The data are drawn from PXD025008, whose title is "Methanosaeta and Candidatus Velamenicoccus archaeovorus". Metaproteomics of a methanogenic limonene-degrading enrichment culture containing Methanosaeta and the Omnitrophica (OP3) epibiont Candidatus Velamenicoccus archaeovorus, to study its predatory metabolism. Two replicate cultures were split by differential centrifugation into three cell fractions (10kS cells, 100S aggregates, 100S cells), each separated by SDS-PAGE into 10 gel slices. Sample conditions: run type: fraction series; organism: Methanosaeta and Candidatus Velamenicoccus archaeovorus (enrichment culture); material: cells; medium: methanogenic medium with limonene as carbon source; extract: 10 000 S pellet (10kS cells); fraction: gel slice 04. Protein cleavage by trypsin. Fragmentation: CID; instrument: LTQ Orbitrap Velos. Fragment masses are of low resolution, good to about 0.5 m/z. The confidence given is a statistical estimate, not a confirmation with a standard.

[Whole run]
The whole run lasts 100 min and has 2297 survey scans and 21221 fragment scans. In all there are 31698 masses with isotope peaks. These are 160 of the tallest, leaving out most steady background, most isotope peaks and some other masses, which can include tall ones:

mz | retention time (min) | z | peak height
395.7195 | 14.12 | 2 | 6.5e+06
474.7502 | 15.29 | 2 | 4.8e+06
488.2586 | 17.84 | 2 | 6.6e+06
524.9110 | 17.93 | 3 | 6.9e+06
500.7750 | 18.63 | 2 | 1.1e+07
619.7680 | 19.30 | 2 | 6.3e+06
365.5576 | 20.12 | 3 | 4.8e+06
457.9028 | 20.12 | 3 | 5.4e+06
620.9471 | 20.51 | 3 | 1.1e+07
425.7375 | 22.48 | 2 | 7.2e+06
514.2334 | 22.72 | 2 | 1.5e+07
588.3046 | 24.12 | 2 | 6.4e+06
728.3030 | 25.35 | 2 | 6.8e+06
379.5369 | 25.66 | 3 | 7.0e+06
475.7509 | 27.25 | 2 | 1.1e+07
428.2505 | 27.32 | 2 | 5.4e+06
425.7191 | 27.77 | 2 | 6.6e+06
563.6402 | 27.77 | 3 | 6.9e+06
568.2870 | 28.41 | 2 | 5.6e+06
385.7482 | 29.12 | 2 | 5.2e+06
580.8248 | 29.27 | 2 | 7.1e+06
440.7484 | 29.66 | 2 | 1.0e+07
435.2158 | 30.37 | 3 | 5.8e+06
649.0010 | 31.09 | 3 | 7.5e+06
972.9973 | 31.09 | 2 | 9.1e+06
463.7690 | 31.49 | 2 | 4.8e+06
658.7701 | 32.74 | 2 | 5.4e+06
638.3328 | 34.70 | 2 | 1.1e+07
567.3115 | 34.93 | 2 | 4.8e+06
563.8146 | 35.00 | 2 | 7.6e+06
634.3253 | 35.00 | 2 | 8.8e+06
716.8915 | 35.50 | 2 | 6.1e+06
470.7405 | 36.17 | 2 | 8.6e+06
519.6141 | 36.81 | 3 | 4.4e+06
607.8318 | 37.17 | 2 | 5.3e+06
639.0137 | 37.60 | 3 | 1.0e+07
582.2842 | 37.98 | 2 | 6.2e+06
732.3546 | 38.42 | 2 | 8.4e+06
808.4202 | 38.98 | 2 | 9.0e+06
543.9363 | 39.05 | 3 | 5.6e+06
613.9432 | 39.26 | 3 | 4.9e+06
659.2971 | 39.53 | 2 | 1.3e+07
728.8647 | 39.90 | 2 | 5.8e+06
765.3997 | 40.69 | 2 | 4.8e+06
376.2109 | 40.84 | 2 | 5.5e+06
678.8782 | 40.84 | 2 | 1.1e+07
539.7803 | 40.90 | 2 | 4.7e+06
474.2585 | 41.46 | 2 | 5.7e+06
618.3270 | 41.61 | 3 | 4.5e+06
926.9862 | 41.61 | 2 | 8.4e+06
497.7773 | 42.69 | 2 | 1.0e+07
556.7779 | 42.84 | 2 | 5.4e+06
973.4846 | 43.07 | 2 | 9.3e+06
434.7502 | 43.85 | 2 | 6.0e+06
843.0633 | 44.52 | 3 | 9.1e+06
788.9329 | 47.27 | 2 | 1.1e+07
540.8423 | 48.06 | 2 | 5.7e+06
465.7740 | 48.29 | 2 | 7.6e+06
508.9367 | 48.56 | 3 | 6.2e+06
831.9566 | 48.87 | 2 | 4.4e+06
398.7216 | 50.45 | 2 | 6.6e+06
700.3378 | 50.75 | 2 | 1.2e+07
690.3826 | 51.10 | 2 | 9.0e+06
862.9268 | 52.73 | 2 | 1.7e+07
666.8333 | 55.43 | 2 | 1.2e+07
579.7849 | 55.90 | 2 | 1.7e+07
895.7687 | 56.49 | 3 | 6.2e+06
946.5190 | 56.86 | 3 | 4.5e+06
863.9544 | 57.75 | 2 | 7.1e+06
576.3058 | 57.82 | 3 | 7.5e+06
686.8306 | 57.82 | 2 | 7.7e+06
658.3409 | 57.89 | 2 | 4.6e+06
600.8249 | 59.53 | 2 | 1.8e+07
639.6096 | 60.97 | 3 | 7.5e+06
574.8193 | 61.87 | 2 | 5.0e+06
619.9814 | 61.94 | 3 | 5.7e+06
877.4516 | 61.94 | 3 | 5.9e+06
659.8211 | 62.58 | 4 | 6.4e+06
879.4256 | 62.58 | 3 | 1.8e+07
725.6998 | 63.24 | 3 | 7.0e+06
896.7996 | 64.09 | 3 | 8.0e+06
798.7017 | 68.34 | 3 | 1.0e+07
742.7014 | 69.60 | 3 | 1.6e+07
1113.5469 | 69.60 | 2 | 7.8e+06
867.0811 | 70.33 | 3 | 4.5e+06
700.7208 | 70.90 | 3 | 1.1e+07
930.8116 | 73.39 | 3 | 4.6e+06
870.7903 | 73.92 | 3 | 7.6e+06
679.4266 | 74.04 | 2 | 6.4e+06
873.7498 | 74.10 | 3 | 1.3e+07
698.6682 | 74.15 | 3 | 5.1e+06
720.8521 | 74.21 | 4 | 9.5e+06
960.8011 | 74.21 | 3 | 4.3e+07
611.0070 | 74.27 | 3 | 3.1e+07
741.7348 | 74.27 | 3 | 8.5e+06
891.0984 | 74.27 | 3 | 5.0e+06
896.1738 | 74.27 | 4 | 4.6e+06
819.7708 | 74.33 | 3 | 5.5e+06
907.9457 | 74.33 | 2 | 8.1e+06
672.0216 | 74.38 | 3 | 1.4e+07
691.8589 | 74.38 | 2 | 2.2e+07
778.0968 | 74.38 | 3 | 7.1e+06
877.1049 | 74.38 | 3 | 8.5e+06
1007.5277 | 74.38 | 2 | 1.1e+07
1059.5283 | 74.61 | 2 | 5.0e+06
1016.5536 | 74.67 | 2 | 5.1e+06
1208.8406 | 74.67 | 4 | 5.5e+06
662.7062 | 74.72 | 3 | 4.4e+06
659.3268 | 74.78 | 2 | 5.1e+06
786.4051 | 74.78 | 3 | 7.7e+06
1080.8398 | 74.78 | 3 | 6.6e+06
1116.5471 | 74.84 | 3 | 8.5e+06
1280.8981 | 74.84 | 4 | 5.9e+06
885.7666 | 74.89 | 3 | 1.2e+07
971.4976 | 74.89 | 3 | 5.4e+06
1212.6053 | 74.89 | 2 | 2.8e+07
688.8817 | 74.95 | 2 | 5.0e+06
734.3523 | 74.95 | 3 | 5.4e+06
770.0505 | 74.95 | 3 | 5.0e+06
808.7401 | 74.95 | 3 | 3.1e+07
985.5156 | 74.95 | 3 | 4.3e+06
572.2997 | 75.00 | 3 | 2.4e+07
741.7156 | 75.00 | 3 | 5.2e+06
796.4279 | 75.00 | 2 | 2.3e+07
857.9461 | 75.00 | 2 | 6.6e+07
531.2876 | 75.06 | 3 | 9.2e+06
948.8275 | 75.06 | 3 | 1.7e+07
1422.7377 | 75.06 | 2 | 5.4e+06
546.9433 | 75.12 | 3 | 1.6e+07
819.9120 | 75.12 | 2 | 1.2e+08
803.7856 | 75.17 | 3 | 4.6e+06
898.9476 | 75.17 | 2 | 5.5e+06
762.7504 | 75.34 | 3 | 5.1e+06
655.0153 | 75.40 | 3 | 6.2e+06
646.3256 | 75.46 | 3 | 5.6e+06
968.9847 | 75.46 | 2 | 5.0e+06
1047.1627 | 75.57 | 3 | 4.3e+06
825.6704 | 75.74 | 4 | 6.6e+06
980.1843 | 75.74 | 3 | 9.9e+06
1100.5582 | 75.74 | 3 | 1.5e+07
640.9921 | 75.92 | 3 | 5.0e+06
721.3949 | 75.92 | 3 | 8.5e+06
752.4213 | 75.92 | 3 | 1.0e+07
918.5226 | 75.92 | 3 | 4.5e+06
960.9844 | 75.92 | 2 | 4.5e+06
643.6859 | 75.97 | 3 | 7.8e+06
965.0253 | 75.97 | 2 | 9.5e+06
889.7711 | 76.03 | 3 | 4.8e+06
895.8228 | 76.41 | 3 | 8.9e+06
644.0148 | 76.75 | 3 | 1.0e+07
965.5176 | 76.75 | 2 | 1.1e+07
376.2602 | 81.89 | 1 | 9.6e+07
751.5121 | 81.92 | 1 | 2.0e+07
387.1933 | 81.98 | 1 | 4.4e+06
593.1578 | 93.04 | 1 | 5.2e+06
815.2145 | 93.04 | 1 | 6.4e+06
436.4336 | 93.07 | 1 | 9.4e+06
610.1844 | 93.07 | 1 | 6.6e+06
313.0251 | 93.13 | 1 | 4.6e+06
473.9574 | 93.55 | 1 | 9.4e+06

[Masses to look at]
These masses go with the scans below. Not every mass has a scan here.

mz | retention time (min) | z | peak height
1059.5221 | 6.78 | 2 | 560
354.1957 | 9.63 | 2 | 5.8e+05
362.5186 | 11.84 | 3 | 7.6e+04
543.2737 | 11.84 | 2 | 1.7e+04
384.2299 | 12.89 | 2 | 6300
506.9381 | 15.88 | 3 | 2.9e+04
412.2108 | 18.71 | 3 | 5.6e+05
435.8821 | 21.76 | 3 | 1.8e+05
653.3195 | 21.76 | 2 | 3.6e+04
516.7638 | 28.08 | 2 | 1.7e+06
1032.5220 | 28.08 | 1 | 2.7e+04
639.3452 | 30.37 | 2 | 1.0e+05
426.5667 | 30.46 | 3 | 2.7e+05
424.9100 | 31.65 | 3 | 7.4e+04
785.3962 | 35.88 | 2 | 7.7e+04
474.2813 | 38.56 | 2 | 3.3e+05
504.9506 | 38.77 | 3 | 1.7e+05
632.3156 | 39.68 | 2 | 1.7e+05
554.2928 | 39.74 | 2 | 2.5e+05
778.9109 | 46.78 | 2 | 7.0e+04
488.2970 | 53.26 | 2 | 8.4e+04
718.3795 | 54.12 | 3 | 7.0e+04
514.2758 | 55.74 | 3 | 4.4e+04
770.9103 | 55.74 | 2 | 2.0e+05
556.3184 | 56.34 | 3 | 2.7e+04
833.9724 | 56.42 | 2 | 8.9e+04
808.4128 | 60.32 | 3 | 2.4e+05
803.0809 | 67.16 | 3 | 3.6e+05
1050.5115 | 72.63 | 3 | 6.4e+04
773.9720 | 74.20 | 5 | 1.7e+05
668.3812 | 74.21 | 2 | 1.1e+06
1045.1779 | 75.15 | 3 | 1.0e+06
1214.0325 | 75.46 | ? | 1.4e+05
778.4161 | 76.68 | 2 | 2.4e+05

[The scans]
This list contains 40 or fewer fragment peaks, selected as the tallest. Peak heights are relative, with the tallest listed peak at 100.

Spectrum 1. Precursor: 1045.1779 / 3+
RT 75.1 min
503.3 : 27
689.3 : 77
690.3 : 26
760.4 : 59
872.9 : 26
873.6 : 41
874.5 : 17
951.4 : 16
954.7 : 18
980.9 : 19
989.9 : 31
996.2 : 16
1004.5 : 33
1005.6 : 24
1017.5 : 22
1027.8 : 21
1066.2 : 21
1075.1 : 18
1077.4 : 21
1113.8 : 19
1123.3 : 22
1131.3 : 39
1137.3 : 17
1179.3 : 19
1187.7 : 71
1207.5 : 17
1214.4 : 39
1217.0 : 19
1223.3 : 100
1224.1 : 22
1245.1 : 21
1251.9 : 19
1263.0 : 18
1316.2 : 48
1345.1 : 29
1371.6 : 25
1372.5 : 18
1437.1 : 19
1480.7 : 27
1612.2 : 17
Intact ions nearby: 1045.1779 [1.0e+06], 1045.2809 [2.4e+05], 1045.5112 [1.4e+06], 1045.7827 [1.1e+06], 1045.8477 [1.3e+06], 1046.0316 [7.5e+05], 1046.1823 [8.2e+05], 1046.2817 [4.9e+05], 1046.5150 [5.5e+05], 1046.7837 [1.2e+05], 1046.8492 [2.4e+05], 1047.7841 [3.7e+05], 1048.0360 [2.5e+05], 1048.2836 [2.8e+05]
Suggested sequence: YTASPLSGINPDTGTAADNMLGIIAWGGDVR
Conf.: 0.90
Not ruled out: n/a
Peak assignments:
- y5, 503.3
- y6, 689.3
- y7, 760.4
- y8, 873.6
- y20^2, 1017.5
- y23^2, 1179.3
- y24^2, 1207.5
- b10, 1004.5
- b20^2, 989.9
- b23^2, 1131.3
- b24^2, 1187.7
- b25^2, 1223.3
- b26^2, 1316.2
- b27^2, 1345.1
- y22-18^2, 1113.8
- b25-18^2, 1214.4
- y6+i, 690.3
- y8+i, 874.5
- b10+i, 1005.6

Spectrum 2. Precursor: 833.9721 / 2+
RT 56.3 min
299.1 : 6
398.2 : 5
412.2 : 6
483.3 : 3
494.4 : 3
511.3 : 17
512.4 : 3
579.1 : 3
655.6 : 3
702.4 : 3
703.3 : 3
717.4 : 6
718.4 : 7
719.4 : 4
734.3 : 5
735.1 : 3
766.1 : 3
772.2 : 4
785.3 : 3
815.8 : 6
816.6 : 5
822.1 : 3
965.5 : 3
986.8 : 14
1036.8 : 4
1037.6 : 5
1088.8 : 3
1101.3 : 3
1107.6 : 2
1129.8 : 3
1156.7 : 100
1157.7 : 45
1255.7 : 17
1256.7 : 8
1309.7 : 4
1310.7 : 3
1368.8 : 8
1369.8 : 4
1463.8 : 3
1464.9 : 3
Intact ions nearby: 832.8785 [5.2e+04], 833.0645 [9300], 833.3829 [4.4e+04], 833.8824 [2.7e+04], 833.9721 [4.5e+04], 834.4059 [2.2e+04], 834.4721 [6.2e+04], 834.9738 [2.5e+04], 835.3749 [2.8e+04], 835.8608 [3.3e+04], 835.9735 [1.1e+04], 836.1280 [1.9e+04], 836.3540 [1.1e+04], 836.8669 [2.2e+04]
Suggested sequence: AQVIVPDDQLSLAIGK
Conf.: 0.90
Not ruled out: n/a
Peak assignments:
- y11, 1156.7
- y11^2, 579.1
- y12, 1255.7
- y13, 1368.8
- y14^2, 734.3
- b3, 299.1
- b4, 412.2
- b5, 511.3
- b14, 1463.8
- b5-17, 494.4
- b5+i, 512.4
- y11+i, 1157.7
- y12+i, 1256.7
- y13+i, 1369.8
- b14+i, 1464.9

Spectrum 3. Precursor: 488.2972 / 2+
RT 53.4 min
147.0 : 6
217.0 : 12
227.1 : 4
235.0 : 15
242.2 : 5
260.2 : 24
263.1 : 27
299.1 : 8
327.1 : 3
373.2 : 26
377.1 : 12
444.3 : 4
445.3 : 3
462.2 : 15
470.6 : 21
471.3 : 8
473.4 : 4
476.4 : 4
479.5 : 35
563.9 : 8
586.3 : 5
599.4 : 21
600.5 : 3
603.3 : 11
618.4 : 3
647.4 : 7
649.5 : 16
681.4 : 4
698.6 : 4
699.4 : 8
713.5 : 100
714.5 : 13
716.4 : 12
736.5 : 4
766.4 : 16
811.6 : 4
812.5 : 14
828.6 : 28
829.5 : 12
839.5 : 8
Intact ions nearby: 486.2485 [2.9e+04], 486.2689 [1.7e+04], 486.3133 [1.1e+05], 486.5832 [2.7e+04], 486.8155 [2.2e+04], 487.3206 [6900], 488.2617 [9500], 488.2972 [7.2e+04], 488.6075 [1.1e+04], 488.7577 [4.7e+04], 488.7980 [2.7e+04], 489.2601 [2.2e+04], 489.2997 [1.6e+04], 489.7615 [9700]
Suggested sequence: FDNILIIK
Conf.: 0.99
Not ruled out: n/a
Peak assignments:
- y1, 147.0
- y2, 260.2
- y3, 373.2
- y5, 599.4
- y6, 713.5
- y7, 828.6
- b2, 263.1
- b3, 377.1
- b5, 603.3
- b6, 716.4
- b7, 829.5
- y2-18, 242.2
- b5-17, 586.3
- b6-17, 699.4
- b7-17, 812.5
- a2, 235.0
- a4, 462.2
- precursor-18^2, 479.5
- y5+i, 600.5
- y6+i, 714.5

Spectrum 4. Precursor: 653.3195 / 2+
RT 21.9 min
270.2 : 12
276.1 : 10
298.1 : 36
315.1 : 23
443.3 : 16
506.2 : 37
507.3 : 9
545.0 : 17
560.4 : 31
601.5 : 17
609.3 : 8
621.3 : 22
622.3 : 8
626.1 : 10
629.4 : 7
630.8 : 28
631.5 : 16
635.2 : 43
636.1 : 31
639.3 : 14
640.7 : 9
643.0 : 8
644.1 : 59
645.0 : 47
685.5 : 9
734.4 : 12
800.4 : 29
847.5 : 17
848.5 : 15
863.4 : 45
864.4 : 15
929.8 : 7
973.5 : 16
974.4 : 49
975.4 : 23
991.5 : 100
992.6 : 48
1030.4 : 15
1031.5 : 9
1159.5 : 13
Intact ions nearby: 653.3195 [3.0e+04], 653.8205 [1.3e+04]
Suggested sequence: WKQEIDTEEK
Conf.: 0.99
Not ruled out: n/a
Peak assignments:
- y2, 276.1
- y4, 506.2
- y5, 621.3
- y6, 734.4
- y7, 863.4
- y8, 991.5
- y9^2, 560.4
- b2, 315.1
- b3, 443.3
- b5, 685.5
- b6, 800.4
- b8, 1030.4
- b9, 1159.5
- y8-18, 973.5
- y8-17, 974.4
- b2-17, 298.1
- precursor-18^2, 644.1
- y4+i, 507.3
- y5+i, 622.3
- y7+i, 864.4
- y8-17+i, 975.4
- y8+i, 992.6
- b8+i, 1031.5

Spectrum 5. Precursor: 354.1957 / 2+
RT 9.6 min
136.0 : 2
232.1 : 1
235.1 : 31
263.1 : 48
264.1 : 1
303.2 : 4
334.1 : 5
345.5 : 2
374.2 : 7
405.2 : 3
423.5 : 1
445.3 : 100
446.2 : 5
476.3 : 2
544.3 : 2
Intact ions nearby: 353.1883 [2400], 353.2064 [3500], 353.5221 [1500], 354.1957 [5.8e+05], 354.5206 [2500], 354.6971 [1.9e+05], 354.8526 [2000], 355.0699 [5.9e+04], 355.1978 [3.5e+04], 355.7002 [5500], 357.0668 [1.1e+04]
Suggested sequence: YVAAAGR
Conf.: 0.99
Not ruled out: n/a
Peak assignments:
- y2, 232.1
- y3, 303.2
- y4, 374.2
- y5, 445.3
- b2, 263.1
- b3, 334.1
- b4, 405.2
- b5, 476.3
- a2, 235.1
- y5+i, 446.2

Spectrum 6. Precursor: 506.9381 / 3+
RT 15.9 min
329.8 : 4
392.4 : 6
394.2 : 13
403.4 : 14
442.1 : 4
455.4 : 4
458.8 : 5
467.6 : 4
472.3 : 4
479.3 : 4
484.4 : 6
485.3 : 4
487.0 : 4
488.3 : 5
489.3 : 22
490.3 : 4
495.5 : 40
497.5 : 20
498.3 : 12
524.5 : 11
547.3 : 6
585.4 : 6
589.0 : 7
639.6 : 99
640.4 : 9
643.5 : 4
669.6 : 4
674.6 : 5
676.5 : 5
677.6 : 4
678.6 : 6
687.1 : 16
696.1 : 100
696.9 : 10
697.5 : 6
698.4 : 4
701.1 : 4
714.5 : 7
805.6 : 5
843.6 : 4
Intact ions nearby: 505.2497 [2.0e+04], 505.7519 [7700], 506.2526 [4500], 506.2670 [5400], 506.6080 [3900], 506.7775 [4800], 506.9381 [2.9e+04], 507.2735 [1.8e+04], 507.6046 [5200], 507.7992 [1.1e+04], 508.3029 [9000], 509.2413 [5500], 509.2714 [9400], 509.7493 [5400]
Suggested sequence: KITELEEENKASK
Conf.: 0.99
Not ruled out: n/a
Peak assignments:
- y5, 547.3
- y6, 676.5
- y7, 805.6
- y7^2, 403.4
- y9^2, 524.5
- y10^2, 589.0
- y11^2, 639.6
- y12^2, 696.1
- b4, 472.3
- b5, 585.4
- b6, 714.5
- b7, 843.6
- b8^2, 487.0
- b11^2, 643.5
- b12^2 or y12-18^2, 687.1

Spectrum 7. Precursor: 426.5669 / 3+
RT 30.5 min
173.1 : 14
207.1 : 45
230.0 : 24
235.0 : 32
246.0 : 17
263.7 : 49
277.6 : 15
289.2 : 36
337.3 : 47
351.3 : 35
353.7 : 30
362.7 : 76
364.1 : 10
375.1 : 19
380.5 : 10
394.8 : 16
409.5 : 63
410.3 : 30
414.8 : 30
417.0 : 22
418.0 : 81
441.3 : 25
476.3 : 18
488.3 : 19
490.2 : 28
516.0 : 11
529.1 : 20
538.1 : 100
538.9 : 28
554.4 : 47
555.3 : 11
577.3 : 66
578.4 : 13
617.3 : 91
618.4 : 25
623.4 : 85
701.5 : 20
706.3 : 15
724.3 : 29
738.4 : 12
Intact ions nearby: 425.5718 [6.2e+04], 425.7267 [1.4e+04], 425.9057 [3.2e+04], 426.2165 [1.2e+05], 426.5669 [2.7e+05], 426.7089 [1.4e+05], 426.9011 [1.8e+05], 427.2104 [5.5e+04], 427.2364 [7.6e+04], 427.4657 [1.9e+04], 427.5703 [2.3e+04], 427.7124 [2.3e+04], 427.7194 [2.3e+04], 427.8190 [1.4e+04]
Suggested sequence: AKQLLFSDEAR
Conf.: 0.99
Not ruled out: n/a
Peak assignments:
- y3, 375.1
- y4, 490.2
- y5, 577.3
- y5^2, 289.2
- y6, 724.3
- y6^2, 362.7
- b4, 441.3
- b5, 554.4
- b5^2, 277.6
- b6, 701.5
- b6^2, 351.3
- b7^2, 394.8
- y6-18, 706.3
- y6-18^2, 353.7
- b5+i, 555.3
- y5+i, 578.4

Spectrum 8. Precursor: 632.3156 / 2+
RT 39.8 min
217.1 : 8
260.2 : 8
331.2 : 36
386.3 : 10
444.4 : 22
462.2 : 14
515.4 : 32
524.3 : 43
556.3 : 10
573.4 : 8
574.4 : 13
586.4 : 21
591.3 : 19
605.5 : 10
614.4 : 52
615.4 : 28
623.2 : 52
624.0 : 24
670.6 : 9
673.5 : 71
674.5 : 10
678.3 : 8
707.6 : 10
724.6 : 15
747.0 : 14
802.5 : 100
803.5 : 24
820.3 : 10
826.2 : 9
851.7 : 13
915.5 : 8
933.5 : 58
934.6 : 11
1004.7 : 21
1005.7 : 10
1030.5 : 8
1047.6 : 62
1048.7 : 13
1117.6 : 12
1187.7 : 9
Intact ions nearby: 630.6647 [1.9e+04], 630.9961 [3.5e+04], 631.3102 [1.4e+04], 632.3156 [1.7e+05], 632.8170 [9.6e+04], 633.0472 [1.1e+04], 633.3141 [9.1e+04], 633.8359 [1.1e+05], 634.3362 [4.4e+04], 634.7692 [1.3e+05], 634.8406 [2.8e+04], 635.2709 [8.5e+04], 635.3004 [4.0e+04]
Suggested sequence: SENMESAALALK
Conf.: 0.99
Not ruled out: n/a
Peak assignments:
- y2, 260.2
- y4, 444.4
- y5, 515.4
- y6, 586.4
- y7, 673.5
- y8, 802.5
- y9, 933.5
- y10, 1047.6
- y10^2, 524.3
- b2, 217.1
- b3, 331.2
- b4, 462.2
- b5, 591.3
- b6, 678.3
- b8, 820.3
- b11, 1117.6
- y10-17, 1030.5
- b5-18, 573.4
- b5-17, 574.4
- y9-18 or b9-18, 915.5
- precursor-18^2, 623.2
- y7+i, 674.5
- y8+i, 803.5
- y9+i, 934.6
- y10+i, 1048.7

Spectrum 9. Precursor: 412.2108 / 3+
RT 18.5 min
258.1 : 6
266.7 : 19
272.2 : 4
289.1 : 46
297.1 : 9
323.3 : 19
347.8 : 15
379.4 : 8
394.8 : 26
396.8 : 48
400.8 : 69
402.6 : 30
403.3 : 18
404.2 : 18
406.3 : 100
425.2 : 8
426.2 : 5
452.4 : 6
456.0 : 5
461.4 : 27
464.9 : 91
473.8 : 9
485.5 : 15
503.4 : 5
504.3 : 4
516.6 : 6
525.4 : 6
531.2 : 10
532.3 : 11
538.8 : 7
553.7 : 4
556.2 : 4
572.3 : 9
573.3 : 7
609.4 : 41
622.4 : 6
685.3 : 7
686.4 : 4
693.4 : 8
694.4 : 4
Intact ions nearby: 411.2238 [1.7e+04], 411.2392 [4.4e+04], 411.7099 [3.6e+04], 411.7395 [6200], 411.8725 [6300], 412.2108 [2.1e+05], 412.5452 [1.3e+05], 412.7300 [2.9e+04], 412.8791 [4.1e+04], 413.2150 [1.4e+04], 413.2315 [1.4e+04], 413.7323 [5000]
Suggested sequence: no peptide assigned

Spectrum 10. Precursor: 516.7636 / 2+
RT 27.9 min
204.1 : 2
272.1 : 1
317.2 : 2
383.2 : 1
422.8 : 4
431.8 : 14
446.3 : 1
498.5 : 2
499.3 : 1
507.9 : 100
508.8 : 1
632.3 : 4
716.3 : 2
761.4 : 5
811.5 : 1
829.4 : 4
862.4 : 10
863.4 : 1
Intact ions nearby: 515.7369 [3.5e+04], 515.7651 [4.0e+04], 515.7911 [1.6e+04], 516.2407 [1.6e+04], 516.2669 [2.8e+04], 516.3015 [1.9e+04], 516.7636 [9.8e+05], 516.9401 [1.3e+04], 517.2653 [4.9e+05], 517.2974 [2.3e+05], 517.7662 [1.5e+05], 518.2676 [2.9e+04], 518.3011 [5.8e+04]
Suggested sequence: GLTEDAEIGK
Conf.: 0.99
Not ruled out: n/a
Peak assignments:
- y3, 317.2
- y4, 446.3
- y6, 632.3
- y7, 761.4
- y8, 862.4
- y8^2, 431.8
- b3, 272.1
- b7, 716.3
- b8, 829.4
- y8-18^2, 422.8
- b4-18, 383.2
- precursor-18^2, 507.9
- y8+i, 863.4

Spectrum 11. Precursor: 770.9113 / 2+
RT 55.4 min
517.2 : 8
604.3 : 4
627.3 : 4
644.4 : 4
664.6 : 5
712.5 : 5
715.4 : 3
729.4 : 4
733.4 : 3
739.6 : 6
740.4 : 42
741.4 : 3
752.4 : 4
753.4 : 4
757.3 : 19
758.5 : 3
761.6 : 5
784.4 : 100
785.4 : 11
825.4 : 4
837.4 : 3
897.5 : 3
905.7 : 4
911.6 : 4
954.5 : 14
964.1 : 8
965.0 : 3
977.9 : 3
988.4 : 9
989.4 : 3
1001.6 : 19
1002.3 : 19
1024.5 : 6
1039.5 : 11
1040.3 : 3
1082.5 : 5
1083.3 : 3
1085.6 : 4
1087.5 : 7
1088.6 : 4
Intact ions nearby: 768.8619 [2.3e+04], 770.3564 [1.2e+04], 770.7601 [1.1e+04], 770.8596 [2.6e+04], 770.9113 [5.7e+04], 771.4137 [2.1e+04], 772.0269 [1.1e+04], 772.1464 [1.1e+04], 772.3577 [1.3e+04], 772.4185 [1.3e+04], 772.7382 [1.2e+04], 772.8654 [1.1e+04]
Suggested sequence: VLNEMGIPGIDVQR
Conf.: 0.99
Not ruled out: n/a
Peak assignments:
- y4, 517.2
- y7, 784.4
- y8, 897.5
- y9, 954.5
- y10, 1085.6
- b6, 644.4
- b7, 757.3
- b10, 1024.5
- b6-17, 627.3
- b7-17, 740.4
- b8-17, 837.4
- a7, 729.4
- b7-17+i, 741.4
- b7+i, 758.5
- y7+i, 785.4

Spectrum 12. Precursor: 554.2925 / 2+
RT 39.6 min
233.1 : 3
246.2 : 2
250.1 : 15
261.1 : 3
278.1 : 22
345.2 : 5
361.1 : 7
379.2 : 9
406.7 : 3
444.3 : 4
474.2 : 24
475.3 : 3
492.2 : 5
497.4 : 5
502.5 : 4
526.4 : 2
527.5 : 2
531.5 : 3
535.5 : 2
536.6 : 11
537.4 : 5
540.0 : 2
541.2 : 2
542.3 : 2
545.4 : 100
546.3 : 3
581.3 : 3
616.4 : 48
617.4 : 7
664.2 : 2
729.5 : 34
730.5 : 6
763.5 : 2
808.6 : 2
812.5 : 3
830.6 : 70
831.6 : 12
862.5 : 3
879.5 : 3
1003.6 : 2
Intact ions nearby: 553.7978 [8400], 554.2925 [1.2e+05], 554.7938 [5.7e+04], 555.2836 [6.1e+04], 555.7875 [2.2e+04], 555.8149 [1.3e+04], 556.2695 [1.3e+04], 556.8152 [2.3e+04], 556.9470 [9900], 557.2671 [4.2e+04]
Suggested sequence: NYTIGDVVAR
Conf.: 0.99
Not ruled out: n/a
Peak assignments:
- y2, 246.2
- y3, 345.2
- y4, 444.3
- y6, 616.4
- y7, 729.5
- y8, 830.6
- y9^2, 497.4
- b2, 278.1
- b3, 379.2
- b4, 492.2
- b7, 763.5
- b8, 862.5
- y5-17, 542.3
- y8-18, 812.5
- b2-17, 261.1
- b3-18, 361.1
- b4-18, 474.2
- a2, 250.1
- precursor-18^2, 545.4
- y6+i, 617.4
- y7+i, 730.5
- y8+i, 831.6

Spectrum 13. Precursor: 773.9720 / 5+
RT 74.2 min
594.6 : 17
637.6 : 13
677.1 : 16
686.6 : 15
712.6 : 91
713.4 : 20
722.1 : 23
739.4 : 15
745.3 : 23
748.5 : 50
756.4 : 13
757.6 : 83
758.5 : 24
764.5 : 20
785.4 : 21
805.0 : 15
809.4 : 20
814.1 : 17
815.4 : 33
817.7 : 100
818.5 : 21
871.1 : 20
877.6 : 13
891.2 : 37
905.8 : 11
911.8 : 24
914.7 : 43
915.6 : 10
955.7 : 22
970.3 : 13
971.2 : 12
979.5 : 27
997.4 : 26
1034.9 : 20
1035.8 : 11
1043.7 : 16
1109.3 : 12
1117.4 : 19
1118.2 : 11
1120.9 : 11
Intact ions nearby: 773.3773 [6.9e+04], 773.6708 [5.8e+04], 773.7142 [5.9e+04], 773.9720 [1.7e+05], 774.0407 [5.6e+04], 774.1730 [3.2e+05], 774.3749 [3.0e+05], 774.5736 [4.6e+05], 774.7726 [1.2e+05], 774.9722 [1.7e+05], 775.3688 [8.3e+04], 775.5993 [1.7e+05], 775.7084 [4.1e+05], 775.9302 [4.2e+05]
Suggested sequence: HNEVAPHQYEFAPIFEESNLAADHNQLLMEIMK
Conf.: 0.90
Not ruled out: n/a
Peak assignments:
- y6, 764.5
- y7, 877.6
- y12^2, 722.1
- y13^2, 757.6
- y14^2, 814.1
- y16^2, 914.7
- y18^2, 1043.7
- y19^2, 1117.4
- y19^3, 745.3
- y21^3, 815.4
- b7, 785.4
- b12^2, 712.6
- b14^2, 817.7
- b15^2, 891.2
- b16^2, 955.7
- b19^2, 1120.9
- y15^2 or b23^3, 871.1

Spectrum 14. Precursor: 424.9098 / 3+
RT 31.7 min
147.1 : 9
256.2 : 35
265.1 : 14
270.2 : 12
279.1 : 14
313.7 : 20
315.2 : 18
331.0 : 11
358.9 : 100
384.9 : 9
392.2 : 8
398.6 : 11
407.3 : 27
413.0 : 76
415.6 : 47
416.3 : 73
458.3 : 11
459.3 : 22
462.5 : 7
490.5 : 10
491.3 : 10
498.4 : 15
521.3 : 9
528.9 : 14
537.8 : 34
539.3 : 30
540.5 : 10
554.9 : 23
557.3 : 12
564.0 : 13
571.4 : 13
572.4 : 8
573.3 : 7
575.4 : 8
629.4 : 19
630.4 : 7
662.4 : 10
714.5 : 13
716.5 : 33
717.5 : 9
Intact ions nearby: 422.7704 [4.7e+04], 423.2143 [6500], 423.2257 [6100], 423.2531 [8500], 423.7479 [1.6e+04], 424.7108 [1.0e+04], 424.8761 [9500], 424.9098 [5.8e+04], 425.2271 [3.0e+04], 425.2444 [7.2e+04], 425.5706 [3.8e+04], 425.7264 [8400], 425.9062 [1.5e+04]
Suggested sequence: EKDAISGIQAIK
Conf.: 0.99
Not ruled out: n/a
Peak assignments:
- y1, 147.1
- y4, 459.3
- y6, 629.4
- y6^2, 315.2
- y7, 716.5
- y7^2, 358.9
- y8^2, 415.6
- b5, 557.3
- b5^2, 279.1
- b11^2, 564.0
- b5-18, 539.3
- b6-18^2, 313.7
- b10-18^2, 498.4
- b11-18^2, 554.9
- y6+i, 630.4
- y7+i, 717.5

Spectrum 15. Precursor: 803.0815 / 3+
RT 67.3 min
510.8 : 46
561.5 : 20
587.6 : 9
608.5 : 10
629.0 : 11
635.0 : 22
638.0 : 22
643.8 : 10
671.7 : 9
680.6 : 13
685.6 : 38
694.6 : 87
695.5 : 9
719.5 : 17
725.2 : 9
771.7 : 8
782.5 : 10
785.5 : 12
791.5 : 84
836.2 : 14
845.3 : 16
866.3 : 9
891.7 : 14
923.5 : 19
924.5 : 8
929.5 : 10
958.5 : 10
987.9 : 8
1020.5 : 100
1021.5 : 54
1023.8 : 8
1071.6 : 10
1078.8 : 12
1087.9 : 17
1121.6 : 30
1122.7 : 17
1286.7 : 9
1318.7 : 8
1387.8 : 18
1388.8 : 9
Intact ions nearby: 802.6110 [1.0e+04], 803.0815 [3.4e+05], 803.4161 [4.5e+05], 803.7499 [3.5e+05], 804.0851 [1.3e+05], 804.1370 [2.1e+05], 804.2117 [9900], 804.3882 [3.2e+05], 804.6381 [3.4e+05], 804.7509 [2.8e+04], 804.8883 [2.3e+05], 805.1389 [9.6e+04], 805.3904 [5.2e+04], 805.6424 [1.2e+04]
Suggested sequence: VRSEIMELLGSATPGFGTQAQSK
Conf.: 0.99
Not ruled out: n/a
Peak assignments:
- y7, 719.5
- y9, 923.5
- y10, 1020.5
- y10^2, 510.8
- y11, 1121.6
- b8, 958.5
- b9, 1071.6
- b11^2, 608.5
- b12, 1286.7
- b12^2, 643.8
- b13, 1387.8
- b13^2, 694.6
- b15^2, 771.7
- b16^2, 845.3
- b19^2, 987.9
- b20^2, 1023.8
- b21^2, 1087.9
- y14-18, 1318.7
- b12-18^2, 635.0
- b13-18^2, 685.6
- b16-18^2, 836.2
- b21-18^2, 1078.8
- y11^2 or y5, 561.5
- y9+i, 924.5
- y10+i, 1021.5
- y11+i, 1122.7
- b13+i, 1388.8

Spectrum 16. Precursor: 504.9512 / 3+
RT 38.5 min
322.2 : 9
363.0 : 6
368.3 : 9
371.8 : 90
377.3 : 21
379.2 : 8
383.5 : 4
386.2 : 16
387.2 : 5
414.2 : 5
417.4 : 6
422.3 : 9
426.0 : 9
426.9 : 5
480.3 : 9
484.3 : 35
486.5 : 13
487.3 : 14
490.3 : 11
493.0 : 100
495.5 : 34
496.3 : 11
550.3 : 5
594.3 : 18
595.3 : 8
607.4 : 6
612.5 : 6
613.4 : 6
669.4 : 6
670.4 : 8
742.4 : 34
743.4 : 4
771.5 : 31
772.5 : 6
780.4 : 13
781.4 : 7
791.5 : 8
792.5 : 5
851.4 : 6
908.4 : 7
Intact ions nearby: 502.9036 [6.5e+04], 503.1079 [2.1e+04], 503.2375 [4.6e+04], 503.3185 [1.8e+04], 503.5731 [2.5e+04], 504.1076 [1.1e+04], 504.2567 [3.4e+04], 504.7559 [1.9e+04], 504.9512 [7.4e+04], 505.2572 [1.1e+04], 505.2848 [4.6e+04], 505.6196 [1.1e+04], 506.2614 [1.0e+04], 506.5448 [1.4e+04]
Suggested sequence: IREGLTTPEEVLR
Conf.: 0.90
Not ruled out: n/a
Peak assignments:
- y6, 742.4
- y6^2, 371.8
- y7^2, 422.3
- b6, 670.4
- b7, 771.5
- b7^2, 386.2
- b7-18^2, 377.3
- b8-18^2, 426.0
- b9-18^2, 490.3
- y6+i, 743.4
- b7+i, 772.5

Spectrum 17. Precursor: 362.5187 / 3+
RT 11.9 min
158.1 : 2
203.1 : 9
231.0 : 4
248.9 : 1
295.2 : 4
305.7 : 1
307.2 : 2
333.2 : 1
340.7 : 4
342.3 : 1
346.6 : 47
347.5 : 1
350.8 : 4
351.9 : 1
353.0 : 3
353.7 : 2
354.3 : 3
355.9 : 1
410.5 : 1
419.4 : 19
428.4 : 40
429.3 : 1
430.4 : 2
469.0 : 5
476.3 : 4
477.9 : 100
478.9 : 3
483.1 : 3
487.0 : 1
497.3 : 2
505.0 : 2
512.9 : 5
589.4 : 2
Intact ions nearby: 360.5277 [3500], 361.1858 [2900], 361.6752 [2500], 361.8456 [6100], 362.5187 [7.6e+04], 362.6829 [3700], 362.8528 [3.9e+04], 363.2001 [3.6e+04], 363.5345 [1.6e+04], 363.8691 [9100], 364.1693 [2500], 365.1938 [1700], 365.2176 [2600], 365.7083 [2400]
Suggested sequence: MVEHLSQNK
Conf.: 0.98
Not ruled out: n/a
Peak assignments:
- y4, 476.3
- y5, 589.4
- y5^2, 295.2
- y7^2, 428.4
- y8^2, 477.9
- b2, 231.0
- y7-18^2, 419.4
- a2, 203.1

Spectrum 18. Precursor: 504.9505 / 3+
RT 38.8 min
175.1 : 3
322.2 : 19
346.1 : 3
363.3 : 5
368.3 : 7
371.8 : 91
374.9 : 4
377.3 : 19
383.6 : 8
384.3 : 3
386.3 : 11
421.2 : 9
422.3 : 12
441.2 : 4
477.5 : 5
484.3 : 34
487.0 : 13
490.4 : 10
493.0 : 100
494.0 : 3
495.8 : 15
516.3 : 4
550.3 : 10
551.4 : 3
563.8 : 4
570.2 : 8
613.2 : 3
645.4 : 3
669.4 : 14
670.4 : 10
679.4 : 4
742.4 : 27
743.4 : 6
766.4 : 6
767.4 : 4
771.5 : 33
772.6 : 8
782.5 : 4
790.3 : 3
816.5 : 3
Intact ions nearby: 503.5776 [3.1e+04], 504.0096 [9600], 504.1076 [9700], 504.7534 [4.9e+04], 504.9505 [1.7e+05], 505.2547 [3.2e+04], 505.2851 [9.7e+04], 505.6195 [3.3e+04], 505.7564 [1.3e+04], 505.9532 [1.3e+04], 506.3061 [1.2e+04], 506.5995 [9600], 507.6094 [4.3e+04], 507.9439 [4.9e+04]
Same precursor as scan 16 and at about the same time. The peaks in common include that scan's b7, b7^2, y6, y6^2 and y7^2.
Suggested sequence: IREGLTTPEEVLR
Conf.: 0.99
Not ruled out: n/a
Peak assignments:
- y1, 175.1
- y4, 516.3
- y5, 645.4
- y6, 742.4
- y6^2, 371.8
- y7^2, 422.3
- b7, 771.5
- b7^2, 386.3
- b10^2, 563.8
- b7-18^2, 377.3
- b9-18^2, 490.4
- y6+i, 743.4
- b7+i, 772.6

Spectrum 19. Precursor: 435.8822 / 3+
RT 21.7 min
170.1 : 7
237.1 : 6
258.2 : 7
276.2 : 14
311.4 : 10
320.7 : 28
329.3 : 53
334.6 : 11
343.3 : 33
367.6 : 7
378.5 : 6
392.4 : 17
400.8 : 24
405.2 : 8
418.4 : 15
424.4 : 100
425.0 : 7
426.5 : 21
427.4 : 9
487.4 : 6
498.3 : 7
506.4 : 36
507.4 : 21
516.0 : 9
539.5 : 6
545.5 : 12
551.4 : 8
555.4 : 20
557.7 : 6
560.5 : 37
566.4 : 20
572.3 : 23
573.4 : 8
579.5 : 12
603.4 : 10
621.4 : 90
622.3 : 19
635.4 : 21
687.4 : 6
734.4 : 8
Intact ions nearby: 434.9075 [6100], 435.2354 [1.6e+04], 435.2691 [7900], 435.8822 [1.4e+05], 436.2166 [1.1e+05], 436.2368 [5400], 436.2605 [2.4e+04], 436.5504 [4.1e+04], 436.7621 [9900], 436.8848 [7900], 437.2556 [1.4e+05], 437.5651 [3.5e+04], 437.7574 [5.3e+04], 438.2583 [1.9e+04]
Same neutral mass as scan 4, in a different charge state and at about the same time. Shared peaks include that scan's y2, y4, y5, y6 and y9^2.
Suggested sequence: WKQEIDTEEK
Conf.: 0.99
Not ruled out: n/a
Peak assignments:
- y2, 276.2
- y3, 405.2
- y4, 506.4
- y5, 621.4
- y5^2, 311.4
- y6, 734.4
- y6^2, 367.6
- y9^2, 560.5
- b4, 572.3
- b5^2, 343.3
- b6^2, 400.8
- b8^2, 516.0
- y2-18, 258.2
- y8-18^2, 487.4
- y9-18^2, 551.4
- b4-17, 555.4
- b4+i, 573.4
- y5+i, 622.3

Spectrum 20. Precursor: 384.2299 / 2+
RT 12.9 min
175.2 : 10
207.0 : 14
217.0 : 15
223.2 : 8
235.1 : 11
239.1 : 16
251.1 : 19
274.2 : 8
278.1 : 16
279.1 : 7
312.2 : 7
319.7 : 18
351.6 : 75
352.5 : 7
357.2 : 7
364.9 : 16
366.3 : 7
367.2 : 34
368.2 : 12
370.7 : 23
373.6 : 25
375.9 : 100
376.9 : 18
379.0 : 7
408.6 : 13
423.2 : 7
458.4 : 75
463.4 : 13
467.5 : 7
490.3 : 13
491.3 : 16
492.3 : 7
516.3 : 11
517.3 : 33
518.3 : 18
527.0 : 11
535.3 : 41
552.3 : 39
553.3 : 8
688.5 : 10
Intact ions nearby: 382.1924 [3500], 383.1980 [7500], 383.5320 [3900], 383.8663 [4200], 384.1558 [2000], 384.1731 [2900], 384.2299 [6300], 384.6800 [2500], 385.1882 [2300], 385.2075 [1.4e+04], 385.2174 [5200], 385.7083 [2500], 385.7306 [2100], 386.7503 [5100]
Suggested sequence: none found

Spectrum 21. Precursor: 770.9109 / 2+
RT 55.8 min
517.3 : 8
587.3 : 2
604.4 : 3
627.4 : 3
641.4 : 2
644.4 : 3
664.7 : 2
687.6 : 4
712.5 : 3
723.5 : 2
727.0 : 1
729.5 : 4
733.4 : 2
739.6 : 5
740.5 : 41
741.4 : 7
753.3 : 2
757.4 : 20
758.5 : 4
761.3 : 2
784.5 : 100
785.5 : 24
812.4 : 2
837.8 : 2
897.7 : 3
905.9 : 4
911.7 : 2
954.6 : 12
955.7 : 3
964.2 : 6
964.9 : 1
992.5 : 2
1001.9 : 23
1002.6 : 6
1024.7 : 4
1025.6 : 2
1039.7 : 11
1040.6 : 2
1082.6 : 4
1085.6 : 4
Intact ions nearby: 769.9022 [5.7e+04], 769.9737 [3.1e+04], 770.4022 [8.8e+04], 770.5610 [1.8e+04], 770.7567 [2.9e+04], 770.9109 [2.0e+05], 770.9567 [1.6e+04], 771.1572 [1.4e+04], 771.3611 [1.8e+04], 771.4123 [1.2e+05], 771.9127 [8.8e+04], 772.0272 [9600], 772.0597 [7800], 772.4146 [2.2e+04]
Same precursor as scan 11 and at about the same time. Shared peaks include that scan's b6, b7, b10, y4, y7, y8, y9 and y10.
Suggested sequence: VLNEMGIPGIDVQR
Conf.: 0.99
Not ruled out: n/a
Peak assignments:
- y4, 517.3
- y6, 687.6
- y7, 784.5
- y8, 897.7
- y9, 954.6
- y10, 1085.6
- b5, 587.3
- b6, 644.4
- b7, 757.4
- b9, 911.7
- b10, 1024.7
- b6-17, 627.4
- b7-18, 739.6
- b7-17, 740.5
- a7, 729.5
- b7-17+i, 741.4
- b7+i, 758.5
- y7+i, 785.5
- y9+i, 955.7
- b10+i, 1025.6

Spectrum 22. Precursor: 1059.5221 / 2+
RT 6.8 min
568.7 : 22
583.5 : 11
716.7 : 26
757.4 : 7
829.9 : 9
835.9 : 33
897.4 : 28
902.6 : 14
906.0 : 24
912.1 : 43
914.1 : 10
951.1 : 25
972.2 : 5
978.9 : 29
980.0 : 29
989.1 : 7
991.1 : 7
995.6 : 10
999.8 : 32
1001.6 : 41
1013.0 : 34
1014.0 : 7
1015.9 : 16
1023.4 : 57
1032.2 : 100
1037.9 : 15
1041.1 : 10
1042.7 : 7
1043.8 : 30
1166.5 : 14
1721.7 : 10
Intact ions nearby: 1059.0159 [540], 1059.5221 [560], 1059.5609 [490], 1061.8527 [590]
Suggested sequence: no peptide assigned

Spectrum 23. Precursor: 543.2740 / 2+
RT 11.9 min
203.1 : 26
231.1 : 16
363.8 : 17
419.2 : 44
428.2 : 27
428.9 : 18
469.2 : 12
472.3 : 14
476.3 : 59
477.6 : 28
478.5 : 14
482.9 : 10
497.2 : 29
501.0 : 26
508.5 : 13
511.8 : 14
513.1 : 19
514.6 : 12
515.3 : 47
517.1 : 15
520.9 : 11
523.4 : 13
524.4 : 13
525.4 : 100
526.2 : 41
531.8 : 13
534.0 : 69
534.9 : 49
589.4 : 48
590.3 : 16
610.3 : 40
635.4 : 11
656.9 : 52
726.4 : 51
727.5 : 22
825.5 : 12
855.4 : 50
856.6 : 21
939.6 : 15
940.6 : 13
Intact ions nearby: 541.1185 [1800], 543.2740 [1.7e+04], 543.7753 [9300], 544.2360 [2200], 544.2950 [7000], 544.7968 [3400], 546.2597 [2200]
The same neutral mass as scan 17, at another charge and at about the same time. Shared peaks include that scan's b2, y4, y5 and y7^2.
Suggested sequence: MVEHLSQNK
Conf.: 0.99
Not ruled out: n/a
Peak assignments:
- y4, 476.3
- y5, 589.4
- y6, 726.4
- y6^2, 363.8
- y7, 855.4
- y7^2, 428.2
- b2, 231.1
- b4, 497.2
- b5, 610.3
- b7, 825.5
- b8, 939.6
- a2, 203.1
- precursor-18^2, 534.0
- y5+i, 590.3
- y6+i, 727.5
- y7+i, 856.6

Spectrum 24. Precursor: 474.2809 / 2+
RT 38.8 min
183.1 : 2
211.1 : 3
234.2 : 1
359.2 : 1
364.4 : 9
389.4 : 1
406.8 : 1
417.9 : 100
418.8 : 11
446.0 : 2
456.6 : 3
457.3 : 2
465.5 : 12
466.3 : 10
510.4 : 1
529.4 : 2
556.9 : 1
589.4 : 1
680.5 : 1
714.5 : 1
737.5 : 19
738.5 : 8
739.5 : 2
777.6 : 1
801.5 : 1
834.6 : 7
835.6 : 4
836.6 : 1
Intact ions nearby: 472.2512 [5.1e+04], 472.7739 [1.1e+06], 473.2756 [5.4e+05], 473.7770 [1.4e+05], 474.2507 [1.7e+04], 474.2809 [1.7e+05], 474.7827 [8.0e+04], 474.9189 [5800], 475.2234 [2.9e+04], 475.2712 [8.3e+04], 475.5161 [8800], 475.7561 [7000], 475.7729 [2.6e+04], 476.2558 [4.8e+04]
Suggested sequence: LPGGLYISK
Conf.: 0.99
Not ruled out: n/a
Peak assignments:
- y2, 234.2
- y7, 737.5
- y8, 834.6
- y8^2, 417.9
- b2, 211.1
- b7, 714.5
- b8, 801.5
- a2, 183.1
- precursor-18^2, 465.5
- y7+i, 738.5
- y8+i, 835.6

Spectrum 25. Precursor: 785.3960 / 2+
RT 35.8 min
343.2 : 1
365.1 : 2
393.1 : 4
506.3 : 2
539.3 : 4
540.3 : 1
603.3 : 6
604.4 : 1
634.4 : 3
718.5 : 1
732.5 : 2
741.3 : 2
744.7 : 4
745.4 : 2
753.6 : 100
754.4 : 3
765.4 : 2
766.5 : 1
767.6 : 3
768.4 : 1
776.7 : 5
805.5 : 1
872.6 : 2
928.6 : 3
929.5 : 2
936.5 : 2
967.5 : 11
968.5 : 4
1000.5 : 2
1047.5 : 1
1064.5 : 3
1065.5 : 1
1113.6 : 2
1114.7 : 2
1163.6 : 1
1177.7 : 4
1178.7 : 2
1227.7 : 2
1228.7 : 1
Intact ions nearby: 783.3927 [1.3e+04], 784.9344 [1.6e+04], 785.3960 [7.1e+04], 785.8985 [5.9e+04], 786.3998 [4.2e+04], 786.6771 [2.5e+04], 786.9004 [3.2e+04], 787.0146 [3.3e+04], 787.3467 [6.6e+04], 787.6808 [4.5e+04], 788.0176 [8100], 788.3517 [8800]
Suggested sequence: no confident match

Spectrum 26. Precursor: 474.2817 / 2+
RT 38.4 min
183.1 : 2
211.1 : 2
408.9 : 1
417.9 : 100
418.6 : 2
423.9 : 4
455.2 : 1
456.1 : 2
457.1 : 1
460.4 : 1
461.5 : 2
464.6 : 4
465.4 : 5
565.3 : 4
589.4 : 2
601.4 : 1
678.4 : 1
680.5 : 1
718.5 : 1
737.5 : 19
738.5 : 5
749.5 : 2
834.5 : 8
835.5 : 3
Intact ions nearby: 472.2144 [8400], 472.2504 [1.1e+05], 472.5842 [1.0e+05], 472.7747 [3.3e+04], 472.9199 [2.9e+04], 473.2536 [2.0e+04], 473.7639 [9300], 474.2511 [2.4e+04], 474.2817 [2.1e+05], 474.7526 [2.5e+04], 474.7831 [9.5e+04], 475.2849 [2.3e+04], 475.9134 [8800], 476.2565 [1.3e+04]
Same precursor as scan 24 and at about the same time. The peaks in common include that scan's b2, y7, y8 and y8^2.
Suggested sequence: LPGGLYISK
Conf.: 0.99
Not ruled out: n/a
Peak assignments:
- y7, 737.5
- y8, 834.5
- y8^2, 417.9
- b2, 211.1
- a2, 183.1
- precursor-18^2, 465.4
- y7+i, 738.5
- y8+i, 835.5

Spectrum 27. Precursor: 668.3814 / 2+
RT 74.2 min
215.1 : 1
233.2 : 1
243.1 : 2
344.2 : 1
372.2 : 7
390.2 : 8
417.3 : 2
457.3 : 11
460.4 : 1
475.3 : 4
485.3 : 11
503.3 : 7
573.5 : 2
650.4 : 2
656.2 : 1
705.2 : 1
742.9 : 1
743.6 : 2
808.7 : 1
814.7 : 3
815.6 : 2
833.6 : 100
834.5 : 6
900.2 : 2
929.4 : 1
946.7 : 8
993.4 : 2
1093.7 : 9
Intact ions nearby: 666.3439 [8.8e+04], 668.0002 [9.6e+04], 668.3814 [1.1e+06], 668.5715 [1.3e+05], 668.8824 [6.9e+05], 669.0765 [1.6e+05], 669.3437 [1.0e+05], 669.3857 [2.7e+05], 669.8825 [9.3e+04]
Suggested sequence: ELFIPYLELAK
Conf.: 0.99
Not ruled out: n/a
Peak assignments:
- y4, 460.4
- y7, 833.6
- y7^2, 417.3
- y8, 946.7
- y9, 1093.7
- b2, 243.1
- b3, 390.2
- b4, 503.3
- b3-18, 372.2
- b4-18, 485.3
- a4, 475.3
- y7+i, 834.5

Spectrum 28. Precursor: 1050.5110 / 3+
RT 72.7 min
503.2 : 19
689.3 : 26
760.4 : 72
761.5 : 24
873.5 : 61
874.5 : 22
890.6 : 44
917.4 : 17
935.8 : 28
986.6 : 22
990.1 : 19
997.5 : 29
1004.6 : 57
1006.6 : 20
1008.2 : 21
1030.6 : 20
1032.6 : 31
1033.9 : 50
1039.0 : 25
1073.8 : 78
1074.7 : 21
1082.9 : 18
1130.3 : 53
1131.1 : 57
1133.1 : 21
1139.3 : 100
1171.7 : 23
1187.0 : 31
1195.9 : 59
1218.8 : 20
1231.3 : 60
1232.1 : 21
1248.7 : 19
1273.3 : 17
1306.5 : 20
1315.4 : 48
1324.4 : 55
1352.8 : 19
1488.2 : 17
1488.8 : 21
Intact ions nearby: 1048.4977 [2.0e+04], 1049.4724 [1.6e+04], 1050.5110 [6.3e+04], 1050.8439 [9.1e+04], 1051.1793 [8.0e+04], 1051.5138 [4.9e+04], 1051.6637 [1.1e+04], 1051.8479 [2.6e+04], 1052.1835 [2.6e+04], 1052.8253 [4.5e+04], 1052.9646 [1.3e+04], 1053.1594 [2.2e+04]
Compared with scan 1, the neutral mass is about 16.00 Da heavier. The peaks in common include that scan's b10, y5, y6, y7 and y8. Moved by the same mass, divided by the ion's charge: scan 1's b20^2 to 997.5, b23^2 to 1139.3, b24^2 to 1195.9, b25^2 to 1231.3, b26^2 to 1324.4.
Suggested sequence: YTASPLSGINPDTGTAADNM[Oxidation]LGIIAWGGDVR
Conf.: 0.90
Not ruled out: n/a
Peak assignments:
- y5, 503.2
- y6, 689.3
- y7, 760.4
- y8, 873.5
- y9, 986.6
- y18^2, 917.4
- y21^2, 1073.8
- y23^2, 1187.0
- b9, 890.6
- b10, 1004.6
- b20^2, 997.5
- b22^2, 1082.9
- b23^2, 1139.3
- b24^2, 1195.9
- b25^2, 1231.3
- b26^2, 1324.4
- b27^2, 1352.8
- b30^2, 1488.2
- y22^2 or b23-18^2, 1130.3
- b26-18^2 or y26^2, 1315.4
- y7+i, 761.5
- y8+i, 874.5

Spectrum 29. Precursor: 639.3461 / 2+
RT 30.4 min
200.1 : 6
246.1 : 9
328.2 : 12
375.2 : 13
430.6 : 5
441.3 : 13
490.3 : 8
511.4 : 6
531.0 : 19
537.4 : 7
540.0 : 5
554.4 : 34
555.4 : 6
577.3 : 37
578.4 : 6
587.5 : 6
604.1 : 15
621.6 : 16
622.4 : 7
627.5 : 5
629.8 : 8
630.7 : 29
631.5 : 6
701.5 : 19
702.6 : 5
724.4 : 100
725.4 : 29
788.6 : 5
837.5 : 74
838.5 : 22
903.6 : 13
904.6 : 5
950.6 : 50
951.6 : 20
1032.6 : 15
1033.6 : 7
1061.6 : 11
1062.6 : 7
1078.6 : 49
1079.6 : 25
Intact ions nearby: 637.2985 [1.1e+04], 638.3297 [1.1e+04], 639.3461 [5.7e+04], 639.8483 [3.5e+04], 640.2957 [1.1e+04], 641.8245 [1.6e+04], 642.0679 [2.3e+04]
Same neutral mass as scan 7, at another charge and at about the same time. The peaks in common include scan 7's b4, b5, b6, y3, y4, y5 and y6.
Suggested sequence: AKQLLFSDEAR
Conf.: 0.99
Not ruled out: n/a
Peak assignments:
- y2, 246.1
- y3, 375.2
- y4, 490.3
- y5, 577.3
- y6, 724.4
- y7, 837.5
- y8, 950.6
- y9, 1078.6
- y9^2, 540.0
- y10^2, 604.1
- b2, 200.1
- b3, 328.2
- b4, 441.3
- b5, 554.4
- b6, 701.5
- b7, 788.6
- b8, 903.6
- b9, 1032.6
- y9-17, 1061.6
- y9-18^2, 531.0
- b5-17, 537.4
- precursor-18^2, 630.7
- b5+i, 555.4
- y5+i, 578.4
- b6+i, 702.6
- y6+i, 725.4
- y7+i, 838.5
- b8+i, 904.6
- y8+i, 951.6
- b9+i, 1033.6
- y9-17+i, 1062.6
- y9+i, 1079.6

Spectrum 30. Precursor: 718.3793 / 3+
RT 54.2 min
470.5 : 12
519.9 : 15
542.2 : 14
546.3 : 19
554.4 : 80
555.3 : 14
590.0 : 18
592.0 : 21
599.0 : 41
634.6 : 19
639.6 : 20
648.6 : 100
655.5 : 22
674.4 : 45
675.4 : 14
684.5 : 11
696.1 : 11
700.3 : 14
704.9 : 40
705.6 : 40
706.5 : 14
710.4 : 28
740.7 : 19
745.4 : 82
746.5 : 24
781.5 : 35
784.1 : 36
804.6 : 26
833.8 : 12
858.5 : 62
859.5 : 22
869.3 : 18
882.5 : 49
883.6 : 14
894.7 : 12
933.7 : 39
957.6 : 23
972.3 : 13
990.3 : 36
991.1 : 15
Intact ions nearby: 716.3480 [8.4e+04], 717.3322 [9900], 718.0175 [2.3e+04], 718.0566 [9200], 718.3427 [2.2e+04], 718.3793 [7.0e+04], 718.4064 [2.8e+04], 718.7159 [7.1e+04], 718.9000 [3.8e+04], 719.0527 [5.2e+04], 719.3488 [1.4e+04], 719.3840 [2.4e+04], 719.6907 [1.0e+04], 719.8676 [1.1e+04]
Suggested sequence: LPYGSAGHGVVSAVLAQEEIR
Conf.: 0.90
Not ruled out: n/a
Peak assignments:
- y4, 546.3
- y5, 674.4
- y6, 745.4
- y7, 858.5
- y8, 957.6
- y19^2, 972.3
- b10^2, 470.5
- b11^2, 519.9
- b13^2, 599.0
- b15^2, 704.9
- b16^2, 740.7
- b17^2, 804.6
- b18^2, 869.3
- b19^2, 933.7
- b20^2, 990.3
- b12-18^2, 554.4
- b13-18^2, 590.0
- b14-18^2, 639.6
- b15-18^2, 696.1
- b14^2 or y19^3, 648.6
- y5+i, 675.4
- y6+i, 746.5
- y7+i, 859.5

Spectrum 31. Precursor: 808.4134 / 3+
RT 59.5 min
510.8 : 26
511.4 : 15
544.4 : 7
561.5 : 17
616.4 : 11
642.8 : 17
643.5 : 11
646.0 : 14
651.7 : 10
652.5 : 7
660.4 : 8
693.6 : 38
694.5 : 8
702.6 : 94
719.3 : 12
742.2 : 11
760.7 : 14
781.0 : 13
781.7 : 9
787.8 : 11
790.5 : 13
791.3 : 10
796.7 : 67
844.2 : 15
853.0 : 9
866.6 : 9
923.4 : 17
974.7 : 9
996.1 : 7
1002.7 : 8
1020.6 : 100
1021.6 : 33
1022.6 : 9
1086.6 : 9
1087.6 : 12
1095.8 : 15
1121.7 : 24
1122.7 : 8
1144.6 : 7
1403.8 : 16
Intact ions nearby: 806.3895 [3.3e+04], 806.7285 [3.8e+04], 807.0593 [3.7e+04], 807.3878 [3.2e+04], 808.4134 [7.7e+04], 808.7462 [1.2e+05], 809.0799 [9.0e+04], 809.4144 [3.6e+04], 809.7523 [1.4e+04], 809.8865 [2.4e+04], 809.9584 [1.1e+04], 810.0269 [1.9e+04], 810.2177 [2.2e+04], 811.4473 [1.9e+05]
Relative to scan 15, this peptide measures about 16.00 Da heavier. The peaks in common include scan 15's y7, y9, y10, y10^2 and y11. Moved by the same mass, divided by the ion's charge: that scan's b8 to 974.7, b9 to 1087.6, b11^2 to 616.4, b12^2 to 651.7, b13 to 1403.8.
Suggested sequence: VRSEIM[Oxidation]ELLGSATPGFGTQAQSK
Conf.: 0.99
Not ruled out: n/a
Peak assignments:
- y7, 719.3
- y8, 866.6
- y9, 923.4
- y10, 1020.6
- y10^2, 510.8
- y11, 1121.7
- b8, 974.7
- b9, 1087.6
- b10, 1144.6
- b11^2, 616.4
- b12^2, 651.7
- b13, 1403.8
- b13^2, 702.6
- b16^2, 853.0
- b19^2, 996.1
- b21^2, 1095.8
- b12-18^2, 642.8
- b13-18^2, 693.6
- b14-18^2, 742.2
- b16-18^2, 844.2
- b21-18^2, 1086.6
- y11^2 or y5, 561.5
- y10+i, 1021.6
- y11+i, 1122.7

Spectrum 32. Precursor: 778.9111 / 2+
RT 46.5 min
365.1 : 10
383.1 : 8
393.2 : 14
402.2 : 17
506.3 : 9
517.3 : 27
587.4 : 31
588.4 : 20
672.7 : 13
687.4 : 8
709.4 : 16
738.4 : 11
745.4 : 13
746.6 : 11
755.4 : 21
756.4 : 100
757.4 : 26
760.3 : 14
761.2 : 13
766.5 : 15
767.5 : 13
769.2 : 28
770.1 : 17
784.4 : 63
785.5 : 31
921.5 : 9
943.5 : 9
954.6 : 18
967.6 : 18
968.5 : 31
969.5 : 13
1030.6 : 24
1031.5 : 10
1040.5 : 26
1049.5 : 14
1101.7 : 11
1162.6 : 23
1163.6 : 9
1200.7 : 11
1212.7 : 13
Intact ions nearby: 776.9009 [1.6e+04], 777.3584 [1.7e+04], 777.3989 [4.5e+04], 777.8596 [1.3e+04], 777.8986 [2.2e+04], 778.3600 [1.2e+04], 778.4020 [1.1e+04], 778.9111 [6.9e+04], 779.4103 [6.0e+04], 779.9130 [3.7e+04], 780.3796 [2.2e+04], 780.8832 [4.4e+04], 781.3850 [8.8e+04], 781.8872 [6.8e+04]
Against scan 11, this peptide measures about 16.00 Da heavier. Recurring here: that scan's y4, y7 and y9. Moved by the same mass: that scan's b10 to 1040.5, y10 to 1101.7.
Suggested sequence: VLNEM[Oxidation]GIPGIDVQR
Conf.: 0.99
Not ruled out: n/a
Peak assignments:
- y3, 402.2
- y4, 517.3
- y6, 687.4
- y7, 784.4
- y9, 954.6
- y10, 1101.7
- b10, 1040.5
- b7-18, 755.4
- b7-17, 756.4
- a7, 745.4
- b7-17+i, 757.4
- y7+i, 785.5

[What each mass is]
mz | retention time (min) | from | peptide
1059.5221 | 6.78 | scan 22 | not assigned
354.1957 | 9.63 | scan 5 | YVAAAGR
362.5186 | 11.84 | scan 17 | MVEHLSQNK
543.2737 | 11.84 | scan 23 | MVEHLSQNK
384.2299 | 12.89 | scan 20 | not assigned
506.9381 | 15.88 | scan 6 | KITELEEENKASK
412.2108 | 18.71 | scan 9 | not assigned
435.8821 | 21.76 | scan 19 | WKQEIDTEEK
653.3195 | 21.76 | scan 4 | WKQEIDTEEK
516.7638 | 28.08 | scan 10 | GLTEDAEIGK
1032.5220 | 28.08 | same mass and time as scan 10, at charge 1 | GLTEDAEIGK
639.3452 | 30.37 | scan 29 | AKQLLFSDEAR
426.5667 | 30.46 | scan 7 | AKQLLFSDEAR
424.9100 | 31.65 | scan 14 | EKDAISGIQAIK
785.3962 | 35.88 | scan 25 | not assigned
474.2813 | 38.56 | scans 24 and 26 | LPGGLYISK
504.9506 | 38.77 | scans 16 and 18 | IREGLTTPEEVLR
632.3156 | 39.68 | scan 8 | SENMESAALALK
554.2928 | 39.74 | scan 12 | NYTIGDVVAR
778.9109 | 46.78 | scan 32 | VLNEM[Oxidation]GIPGIDVQR
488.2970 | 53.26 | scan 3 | FDNILIIK
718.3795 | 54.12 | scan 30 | LPYGSAGHGVVSAVLAQEEIR
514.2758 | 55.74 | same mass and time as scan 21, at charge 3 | VLNEMGIPGIDVQR
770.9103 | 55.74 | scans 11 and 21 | VLNEMGIPGIDVQR
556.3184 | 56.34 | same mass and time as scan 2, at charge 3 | AQVIVPDDQLSLAIGK
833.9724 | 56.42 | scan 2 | AQVIVPDDQLSLAIGK
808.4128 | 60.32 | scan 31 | VRSEIM[Oxidation]ELLGSATPGFGTQAQSK
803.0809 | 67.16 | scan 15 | VRSEIMELLGSATPGFGTQAQSK
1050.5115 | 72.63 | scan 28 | YTASPLSGINPDTGTAADNM[Oxidation]LGIIAWGGDVR
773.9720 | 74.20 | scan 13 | HNEVAPHQYEFAPIFEESNLAADHNQLLMEIMK
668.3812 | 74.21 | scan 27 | ELFIPYLELAK
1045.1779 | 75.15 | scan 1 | YTASPLSGINPDTGTAADNMLGIIAWGGDVR
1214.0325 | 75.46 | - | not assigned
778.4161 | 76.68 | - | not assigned